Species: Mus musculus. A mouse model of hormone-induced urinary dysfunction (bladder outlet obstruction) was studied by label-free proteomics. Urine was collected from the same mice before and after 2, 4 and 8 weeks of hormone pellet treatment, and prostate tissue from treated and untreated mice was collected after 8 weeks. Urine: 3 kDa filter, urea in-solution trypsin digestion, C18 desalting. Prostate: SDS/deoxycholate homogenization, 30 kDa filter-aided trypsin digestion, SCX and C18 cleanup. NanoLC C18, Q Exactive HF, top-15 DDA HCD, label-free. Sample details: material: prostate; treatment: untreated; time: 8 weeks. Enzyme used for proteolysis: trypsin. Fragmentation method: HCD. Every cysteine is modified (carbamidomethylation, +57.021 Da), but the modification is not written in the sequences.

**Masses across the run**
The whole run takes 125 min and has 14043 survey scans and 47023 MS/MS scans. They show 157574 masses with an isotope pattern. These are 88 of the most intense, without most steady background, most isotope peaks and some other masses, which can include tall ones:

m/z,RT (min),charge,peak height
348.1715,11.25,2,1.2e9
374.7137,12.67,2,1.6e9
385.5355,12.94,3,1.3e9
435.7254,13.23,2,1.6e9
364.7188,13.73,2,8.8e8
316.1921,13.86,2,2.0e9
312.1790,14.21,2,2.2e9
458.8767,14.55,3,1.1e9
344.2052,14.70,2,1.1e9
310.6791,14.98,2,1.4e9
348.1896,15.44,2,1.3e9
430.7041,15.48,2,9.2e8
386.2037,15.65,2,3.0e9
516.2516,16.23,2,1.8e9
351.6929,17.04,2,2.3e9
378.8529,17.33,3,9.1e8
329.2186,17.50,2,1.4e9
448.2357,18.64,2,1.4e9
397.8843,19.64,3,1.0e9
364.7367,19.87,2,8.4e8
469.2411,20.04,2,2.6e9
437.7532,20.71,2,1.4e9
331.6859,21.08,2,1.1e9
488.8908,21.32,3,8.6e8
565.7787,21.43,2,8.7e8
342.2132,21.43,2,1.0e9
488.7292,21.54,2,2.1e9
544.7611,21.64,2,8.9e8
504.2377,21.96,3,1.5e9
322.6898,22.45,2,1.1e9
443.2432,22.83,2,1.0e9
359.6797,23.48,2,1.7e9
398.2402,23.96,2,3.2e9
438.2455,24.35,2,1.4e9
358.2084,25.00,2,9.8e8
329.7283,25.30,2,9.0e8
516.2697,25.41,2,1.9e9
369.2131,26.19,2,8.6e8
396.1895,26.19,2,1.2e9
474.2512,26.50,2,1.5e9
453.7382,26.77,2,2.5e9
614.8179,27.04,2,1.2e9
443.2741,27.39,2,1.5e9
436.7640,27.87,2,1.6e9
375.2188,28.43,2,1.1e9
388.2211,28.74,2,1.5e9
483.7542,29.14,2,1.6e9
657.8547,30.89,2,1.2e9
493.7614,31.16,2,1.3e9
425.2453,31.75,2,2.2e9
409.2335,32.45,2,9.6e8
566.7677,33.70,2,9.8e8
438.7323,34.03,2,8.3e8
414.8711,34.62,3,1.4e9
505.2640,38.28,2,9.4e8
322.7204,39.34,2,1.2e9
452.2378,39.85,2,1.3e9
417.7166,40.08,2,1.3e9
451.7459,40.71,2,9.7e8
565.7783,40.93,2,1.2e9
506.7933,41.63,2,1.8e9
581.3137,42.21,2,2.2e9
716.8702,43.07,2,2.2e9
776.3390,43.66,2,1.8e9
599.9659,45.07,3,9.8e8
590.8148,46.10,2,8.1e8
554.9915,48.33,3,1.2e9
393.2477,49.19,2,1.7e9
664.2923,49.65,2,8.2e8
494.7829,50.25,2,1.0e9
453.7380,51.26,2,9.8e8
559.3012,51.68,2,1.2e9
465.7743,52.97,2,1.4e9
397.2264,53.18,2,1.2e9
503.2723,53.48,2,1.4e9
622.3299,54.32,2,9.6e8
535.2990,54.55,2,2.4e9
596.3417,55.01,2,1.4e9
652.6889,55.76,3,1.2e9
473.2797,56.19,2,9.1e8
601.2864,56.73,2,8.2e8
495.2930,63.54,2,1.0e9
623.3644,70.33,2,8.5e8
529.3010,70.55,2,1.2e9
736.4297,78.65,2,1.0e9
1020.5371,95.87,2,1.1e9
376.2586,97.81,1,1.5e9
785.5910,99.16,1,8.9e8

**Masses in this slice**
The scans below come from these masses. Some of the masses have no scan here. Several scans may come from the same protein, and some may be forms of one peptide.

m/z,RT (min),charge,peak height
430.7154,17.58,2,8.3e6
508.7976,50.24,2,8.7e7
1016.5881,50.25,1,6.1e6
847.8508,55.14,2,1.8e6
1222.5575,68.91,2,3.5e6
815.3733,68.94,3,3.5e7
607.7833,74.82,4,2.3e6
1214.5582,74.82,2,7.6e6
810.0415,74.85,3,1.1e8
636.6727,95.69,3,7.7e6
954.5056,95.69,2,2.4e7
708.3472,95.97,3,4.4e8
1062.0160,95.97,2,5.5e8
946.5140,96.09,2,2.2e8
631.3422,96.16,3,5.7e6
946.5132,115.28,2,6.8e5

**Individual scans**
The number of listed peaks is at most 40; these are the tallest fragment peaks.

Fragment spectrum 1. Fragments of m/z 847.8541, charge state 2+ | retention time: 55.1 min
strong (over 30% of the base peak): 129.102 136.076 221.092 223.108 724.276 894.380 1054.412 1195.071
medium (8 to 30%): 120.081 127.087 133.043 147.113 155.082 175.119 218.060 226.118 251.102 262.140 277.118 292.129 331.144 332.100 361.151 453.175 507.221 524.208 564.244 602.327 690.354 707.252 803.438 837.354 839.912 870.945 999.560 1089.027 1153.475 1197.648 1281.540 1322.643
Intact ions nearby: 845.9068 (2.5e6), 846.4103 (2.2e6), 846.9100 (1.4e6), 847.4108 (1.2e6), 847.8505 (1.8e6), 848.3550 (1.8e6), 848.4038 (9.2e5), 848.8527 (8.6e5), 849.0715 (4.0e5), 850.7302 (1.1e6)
Ranking:
#1 SYYGAVCGLCGNMDK (confident, 99%)
Ion assignments:
147.113 y1
262.140 y2
507.221 y4
564.244 y5
724.276 y6
837.354 y7
894.380 y8
1054.412 y9
1153.475 y10
1281.540 y12
251.102 b2
129.102 y1-H2O
707.252 y6-NH3
453.175 b4-H2O
524.208 b5-H2O
223.108 a2
218.060 internal CG
221.092 internal YG
292.129 internal YGA
331.144 internal AVC
332.100 internal CGN
133.043 immonium C(cam)
136.076 immonium Y

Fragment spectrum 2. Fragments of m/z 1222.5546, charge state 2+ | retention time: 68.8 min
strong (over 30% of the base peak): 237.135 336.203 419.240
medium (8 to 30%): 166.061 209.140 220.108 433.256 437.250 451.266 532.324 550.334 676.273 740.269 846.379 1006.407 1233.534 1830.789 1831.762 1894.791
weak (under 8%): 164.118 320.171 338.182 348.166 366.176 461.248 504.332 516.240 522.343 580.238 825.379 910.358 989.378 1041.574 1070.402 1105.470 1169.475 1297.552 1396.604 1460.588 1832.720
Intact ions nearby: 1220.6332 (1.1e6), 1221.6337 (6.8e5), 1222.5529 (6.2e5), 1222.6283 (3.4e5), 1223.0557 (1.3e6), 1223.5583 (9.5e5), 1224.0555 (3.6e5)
Ranking:
#1 VHVTLPSSYYGAVCGLCGNM[Oxidation]DK (confident, 99%)
Ion assignments:
580.238 y5
740.269 y6
1070.402 y9
1169.475 y10
1460.588 y13
1894.791 y17
237.135 b2
336.203 b3
437.250 b4
550.334 b5
516.240 y5-CH4SO
676.273 y6-CH4SO
846.379 y8-CH4SO
1006.407 y9-CH4SO
1105.470 y10-CH4SO
1233.534 y12-CH4SO
1396.604 y13-CH4SO
419.240 b4-H2O
532.324 b5-H2O
209.140 a2
522.343 a5
320.171 internal HVT-H2O
338.182 internal HVT
451.266 internal HVTL

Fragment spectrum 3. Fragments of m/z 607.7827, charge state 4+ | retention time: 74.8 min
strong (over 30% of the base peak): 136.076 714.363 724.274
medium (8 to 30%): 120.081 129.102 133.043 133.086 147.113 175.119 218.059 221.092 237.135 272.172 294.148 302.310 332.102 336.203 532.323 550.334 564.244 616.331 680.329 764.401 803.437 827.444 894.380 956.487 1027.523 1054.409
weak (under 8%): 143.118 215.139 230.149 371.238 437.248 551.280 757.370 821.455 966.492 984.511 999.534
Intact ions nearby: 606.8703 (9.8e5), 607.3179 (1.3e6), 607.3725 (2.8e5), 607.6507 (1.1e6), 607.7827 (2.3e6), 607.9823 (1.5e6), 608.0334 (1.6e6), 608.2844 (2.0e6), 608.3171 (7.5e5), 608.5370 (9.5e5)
Compared with scan 2, this peptide measures about 15.99 Da lighter. The peaks in common include that scan's b2, b3, b4 and b5. Moved by the same mass: scan 2's y5 to 564.244, y6 to 724.274, y9 to 1054.409.
Ranking:
#1 VHVTLPSSYYGAVCGLCGNMDK (confident, 99%)
Ion assignments:
147.113 y1
564.244 y5
724.274 y6
894.380 y8
1054.409 y9
237.135 b2
336.203 b3
437.248 b4
550.334 b5
821.455 b8
984.511 b9
129.102 y1-H2O
532.323 b5-H2O
803.437 b8-H2O
215.139 internal TL
218.059 internal CG
221.092 internal YG
332.102 internal CGN
133.043 immonium C(cam)
136.076 immonium Y

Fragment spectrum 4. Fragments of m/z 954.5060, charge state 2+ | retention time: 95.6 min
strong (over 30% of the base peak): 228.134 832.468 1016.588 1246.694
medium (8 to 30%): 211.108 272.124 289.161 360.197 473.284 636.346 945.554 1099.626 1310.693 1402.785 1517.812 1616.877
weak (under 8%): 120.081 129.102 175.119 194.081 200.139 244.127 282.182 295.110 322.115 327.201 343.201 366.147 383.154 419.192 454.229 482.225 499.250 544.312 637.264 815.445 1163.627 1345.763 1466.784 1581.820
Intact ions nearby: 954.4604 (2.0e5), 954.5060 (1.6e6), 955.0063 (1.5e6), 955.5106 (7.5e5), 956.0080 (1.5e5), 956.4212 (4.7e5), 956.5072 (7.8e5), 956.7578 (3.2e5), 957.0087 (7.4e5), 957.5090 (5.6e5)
Ranking:
#1 VQVN[Deamidated]GVFM[Oxidation]ALPVYLAGGR (confident, 99%)
Ion assignments:
175.119 y1
289.161 y3
360.197 y4
473.284 y5
636.346 y6
832.468 y8
945.554 y9
1016.588 y10
1163.627 y11
1310.693 y12
1466.784 y14
1581.820 y15
228.134 b2
327.201 b3
499.250 b5
815.445 y8-NH3
1099.626 y11-CH4SO
1246.694 y12-CH4SO
1345.763 y13-CH4SO
1402.785 y14-CH4SO
1517.812 y15-CH4SO
1616.877 y16-CH4SO
211.108 b2-NH3
482.225 b5-NH3
200.139 a2
272.124 internal VN[Deamidated]G
282.182 internal ALP
295.110 internal FM[Oxidation]
366.147 internal FM[Oxidation]A
419.192 internal N[Deamidated]GVF
544.312 internal PVYLA
120.081 immonium F

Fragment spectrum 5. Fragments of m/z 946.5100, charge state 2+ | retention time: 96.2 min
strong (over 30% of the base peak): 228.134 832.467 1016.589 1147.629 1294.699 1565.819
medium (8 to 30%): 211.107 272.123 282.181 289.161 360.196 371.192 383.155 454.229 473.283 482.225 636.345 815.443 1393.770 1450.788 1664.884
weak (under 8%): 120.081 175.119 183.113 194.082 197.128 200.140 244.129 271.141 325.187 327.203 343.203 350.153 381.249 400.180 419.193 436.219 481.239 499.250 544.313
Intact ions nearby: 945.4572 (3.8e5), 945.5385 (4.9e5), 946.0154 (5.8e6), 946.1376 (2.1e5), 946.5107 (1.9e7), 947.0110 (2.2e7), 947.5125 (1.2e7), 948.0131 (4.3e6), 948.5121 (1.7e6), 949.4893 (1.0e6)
Relative to scan 4, the neutral mass is about 15.99 Da lighter. Recurring here: scan 4's b5, y1, y3, y4, y5, y6, y8 and y10. Moved by the same mass: scan 4's y11 to 1147.629, y12 to 1294.699, y14 to 1450.788, y15 to 1565.819.
Ranking:
#1 VQVN[Deamidated]GVFMALPVYLAGGR (confident, 99%)
Ion assignments:
175.119 y1
289.161 y3
360.196 y4
473.283 y5
636.345 y6
832.467 y8
1016.589 y10
1147.629 y11
1294.699 y12
1393.770 y13
1450.788 y14
1565.819 y15
1664.884 y16
228.134 b2
327.203 b3
499.250 b5
815.443 y8-NH3
211.107 b2-NH3
481.239 b5-H2O
482.225 b5-NH3
200.140 a2
197.128 internal PV
272.123 internal VN[Deamidated]G
282.181 internal ALP
350.153 internal FMA
371.192 internal VN[Deamidated]GV
381.249 internal ALPV
400.180 internal QVN[Deamidated]G
419.193 internal N[Deamidated]GVF
544.313 internal PVYLA
120.081 immonium F

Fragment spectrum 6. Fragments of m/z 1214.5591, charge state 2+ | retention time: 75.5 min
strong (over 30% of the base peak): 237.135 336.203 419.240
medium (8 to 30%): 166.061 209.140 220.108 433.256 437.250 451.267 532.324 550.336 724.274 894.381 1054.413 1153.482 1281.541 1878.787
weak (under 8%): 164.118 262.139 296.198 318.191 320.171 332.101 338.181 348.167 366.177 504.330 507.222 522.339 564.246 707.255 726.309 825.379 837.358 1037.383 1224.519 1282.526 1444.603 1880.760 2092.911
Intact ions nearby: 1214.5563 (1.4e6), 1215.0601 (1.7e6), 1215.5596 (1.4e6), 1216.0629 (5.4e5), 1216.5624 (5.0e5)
The same neutral mass as scan 3, at another charge. Shared peaks include scan 3's b2, b3, b4, b5, y5, y6, y8 and y9.
Ranking:
#1 VHVTLPSSYYGAVCGLCGNMDK (confident, 99%)
Ion assignments:
262.139 y2
507.222 y4
564.246 y5
724.274 y6
837.358 y7
894.381 y8
1054.413 y9
1153.482 y10
1224.519 y11
1281.541 y12
1444.603 y13
1878.787 y17
2092.911 y19
237.135 b2
336.203 b3
437.250 b4
550.336 b5
707.255 y6-NH3
1037.383 y9-NH3
318.191 b3-H2O
419.240 b4-H2O
532.324 b5-H2O
209.140 a2
522.339 a5
320.171 internal HVT-H2O
332.101 internal CGN
338.181 internal HVT
451.267 internal HVTL

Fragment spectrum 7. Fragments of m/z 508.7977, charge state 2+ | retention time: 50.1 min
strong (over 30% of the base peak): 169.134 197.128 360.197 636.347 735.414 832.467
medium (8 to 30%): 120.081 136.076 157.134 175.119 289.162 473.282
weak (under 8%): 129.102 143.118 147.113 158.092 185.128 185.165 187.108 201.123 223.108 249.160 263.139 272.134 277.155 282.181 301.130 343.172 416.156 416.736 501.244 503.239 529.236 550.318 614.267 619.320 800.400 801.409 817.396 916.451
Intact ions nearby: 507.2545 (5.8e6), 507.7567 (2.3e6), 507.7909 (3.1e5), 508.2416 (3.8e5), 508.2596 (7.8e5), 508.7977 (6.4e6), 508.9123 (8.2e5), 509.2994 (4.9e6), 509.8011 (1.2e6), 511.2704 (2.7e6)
Compared with scan 5, this peptide measures about 875.42 Da lighter. The peaks in common include scan 5's y1, y3, y4, y5, y6 and y8.
Ranking:
#1 ALPVYLAGGR (confident, 99%)
Ion assignments:
175.119 y1
289.162 y3
360.197 y4
473.282 y5
636.347 y6
735.414 y7
832.467 y8
416.736 y8 2+
185.128 b2
282.181 b3
158.092 y1-NH3
272.134 y3-NH3
343.172 y4-NH3
619.320 y6-NH3
157.134 a2
169.134 internal PV-CO
197.128 internal PV
249.160 internal YL-CO
263.139 internal VY
277.155 internal YL
136.076 immonium Y

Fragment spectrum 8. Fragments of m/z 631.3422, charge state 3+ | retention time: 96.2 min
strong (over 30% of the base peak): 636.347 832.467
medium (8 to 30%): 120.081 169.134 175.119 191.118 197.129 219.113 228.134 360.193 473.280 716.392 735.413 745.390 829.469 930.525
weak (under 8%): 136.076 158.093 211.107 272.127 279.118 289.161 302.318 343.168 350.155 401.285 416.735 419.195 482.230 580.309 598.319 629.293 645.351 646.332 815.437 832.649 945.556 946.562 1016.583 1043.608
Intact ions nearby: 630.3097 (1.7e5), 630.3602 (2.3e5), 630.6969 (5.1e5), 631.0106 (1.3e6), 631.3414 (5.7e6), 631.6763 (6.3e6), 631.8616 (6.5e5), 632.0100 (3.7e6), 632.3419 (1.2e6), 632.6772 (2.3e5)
Same neutral mass as scan 5, at another charge and at about the same time. The peaks in common include that scan's b2, y1, y3, y4, y5, y6, y8 and y10.
Ranking:
#1 VQVN[Deamidated]GVFMALPVYLAGGR (fairly confident, 90%)
Ion assignments:
175.119 y1
289.161 y3
360.193 y4
473.280 y5
636.347 y6
735.413 y7
832.467 y8
416.735 y8 2+
945.556 y9
1016.583 y10
228.134 b2
598.319 b6
745.390 b7
158.093 y1-NH3
343.168 y4-NH3
815.437 y8-NH3
211.107 b2-NH3
482.230 b5-NH3
580.309 b6-H2O
169.134 internal PV-CO
197.129 internal PV
279.118 internal FM
350.155 internal FMA
419.195 internal N[Deamidated]GVF
120.081 immonium F
136.076 immonium Y
946.562 y9 13C

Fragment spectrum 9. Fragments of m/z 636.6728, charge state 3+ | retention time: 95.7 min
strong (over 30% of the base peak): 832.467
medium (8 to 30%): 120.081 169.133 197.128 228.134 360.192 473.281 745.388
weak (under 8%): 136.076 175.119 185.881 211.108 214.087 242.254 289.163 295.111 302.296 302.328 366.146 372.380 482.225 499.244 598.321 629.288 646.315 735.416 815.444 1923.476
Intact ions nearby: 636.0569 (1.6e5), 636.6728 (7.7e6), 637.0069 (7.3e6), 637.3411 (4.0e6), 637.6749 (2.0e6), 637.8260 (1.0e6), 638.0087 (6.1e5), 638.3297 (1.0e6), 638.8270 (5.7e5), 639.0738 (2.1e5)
The same neutral mass as scan 4, at another charge and at about the same time. Recurring here: that scan's b2, b5, y1, y3, y5 and y8.
Ranking:
#1 VQVN[Deamidated]GVFM[Oxidation]ALPVYLAGGR (fairly confident, 95%)
Ion assignments:
175.119 y1
289.163 y3
473.281 y5
735.416 y7
832.467 y8
228.134 b2
499.244 b5
598.321 b6
745.388 b7
815.444 y8-NH3
211.108 b2-NH3
482.225 b5-NH3
169.133 internal PV-CO
197.128 internal PV
295.111 internal FM[Oxidation]
360.192 internal PVY
366.146 internal FM[Oxidation]A
120.081 immonium F
136.076 immonium Y

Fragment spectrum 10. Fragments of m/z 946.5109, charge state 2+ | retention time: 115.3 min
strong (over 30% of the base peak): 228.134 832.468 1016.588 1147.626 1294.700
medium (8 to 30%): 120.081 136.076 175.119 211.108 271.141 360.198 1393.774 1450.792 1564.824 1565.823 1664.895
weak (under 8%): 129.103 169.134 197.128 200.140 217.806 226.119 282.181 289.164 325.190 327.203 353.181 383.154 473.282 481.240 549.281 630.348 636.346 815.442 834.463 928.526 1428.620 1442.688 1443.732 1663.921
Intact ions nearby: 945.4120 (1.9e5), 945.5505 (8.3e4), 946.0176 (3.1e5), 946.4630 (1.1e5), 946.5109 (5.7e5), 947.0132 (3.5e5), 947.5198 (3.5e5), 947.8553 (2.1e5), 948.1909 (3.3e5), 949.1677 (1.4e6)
The same precursor as scan 5, but 19 min later. Recurring here: scan 5's y8, y10, y11, y12, y13, y14, y15 and y16.
Ranking:
#1 VQVN[Deamidated]GVFMALPVYLAGGR (fairly confident, 85%)
#2 other (doubtful, 15%)
Ion assignments:
175.119 y1
289.164 y3
360.198 y4
473.282 y5
636.346 y6
832.468 y8
1016.588 y10
1147.626 y11
1294.700 y12
1393.774 y13
1450.792 y14
1565.823 y15
1664.895 y16
228.134 b2
327.203 b3
815.442 y8-NH3
928.526 y9-NH3
211.108 b2-NH3
481.240 b5-H2O
200.140 a2
169.134 internal PV-CO
197.128 internal PV
282.181 internal ALP
120.081 immonium F
136.076 immonium Y

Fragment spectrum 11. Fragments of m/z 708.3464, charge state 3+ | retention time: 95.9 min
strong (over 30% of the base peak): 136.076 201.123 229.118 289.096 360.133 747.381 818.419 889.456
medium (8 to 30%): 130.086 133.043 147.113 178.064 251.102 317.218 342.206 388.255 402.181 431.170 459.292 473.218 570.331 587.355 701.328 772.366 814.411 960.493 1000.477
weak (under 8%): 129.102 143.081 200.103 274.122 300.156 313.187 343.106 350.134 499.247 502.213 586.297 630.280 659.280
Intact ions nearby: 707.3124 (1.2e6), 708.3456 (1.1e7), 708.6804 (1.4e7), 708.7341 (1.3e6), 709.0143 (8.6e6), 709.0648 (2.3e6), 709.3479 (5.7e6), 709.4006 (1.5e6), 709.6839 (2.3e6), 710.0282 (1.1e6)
Ranking:
#1 DILCQALADYAAACQAAGIK (confident, 99%)
Ion assignments:
147.113 y1
317.218 y3
388.255 y4
459.292 y5
587.355 y6
747.381 y7
818.419 y8
889.456 y9
960.493 y10
229.118 b2
342.206 b3
701.328 b6
814.411 b7
1000.477 b9
129.102 y1-H2O
130.086 y1-NH3
201.123 a2
143.081 internal AA
200.103 internal QA
274.122 internal LC
289.096 internal CQ
300.156 internal LAD
313.187 internal QAL
350.134 internal ADY
360.133 internal CQA
402.181 internal LCQ
431.170 internal AACQ
473.218 internal LCQA
133.043 immonium C(cam)
136.076 immonium Y

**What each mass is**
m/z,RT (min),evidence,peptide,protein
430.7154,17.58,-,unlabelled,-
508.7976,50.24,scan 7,ALPVYLAGGR,Fcgbpl1
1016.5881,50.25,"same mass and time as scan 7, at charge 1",ALPVYLAGGR,Fcgbpl1
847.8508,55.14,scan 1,SYYGAVCGLCGNMDK,Fcgbpl1
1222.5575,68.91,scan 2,VHVTLPSSYYGAVCGLCGNM[Oxidation]DK,Fcgbpl1
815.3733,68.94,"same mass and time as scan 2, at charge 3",VHVTLPSSYYGAVCGLCGNM[Oxidation]DK,Fcgbpl1
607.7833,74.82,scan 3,VHVTLPSSYYGAVCGLCGNMDK,Fcgbpl1
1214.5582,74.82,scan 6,VHVTLPSSYYGAVCGLCGNMDK,Fcgbpl1
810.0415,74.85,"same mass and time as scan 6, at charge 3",VHVTLPSSYYGAVCGLCGNMDK,Fcgbpl1
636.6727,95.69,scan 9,VQVN[Deamidated]GVFM[Oxidation]ALPVYLAGGR,Fcgbpl1
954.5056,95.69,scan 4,VQVN[Deamidated]GVFM[Oxidation]ALPVYLAGGR,Fcgbpl1
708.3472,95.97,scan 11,DILCQALADYAAACQAAGIK,Fcgbpl1
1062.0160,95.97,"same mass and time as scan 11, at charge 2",DILCQALADYAAACQAAGIK,Fcgbpl1
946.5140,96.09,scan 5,VQVN[Deamidated]GVFMALPVYLAGGR,Fcgbpl1
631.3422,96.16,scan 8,VQVN[Deamidated]GVFMALPVYLAGGR,Fcgbpl1
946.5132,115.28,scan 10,VQVN[Deamidated]GVFMALPVYLAGGR,Fcgbpl1

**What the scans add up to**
- Scans 1, 2, 3, 4, 5, 6, 7, 8, 9, 10 and 11: 5 peptides of Mucin-2 (Fcgbpl1, E9PVG8). These scans cover residues 1333-1350, 1378-1399 and 1496-1515 of its 2581 residues.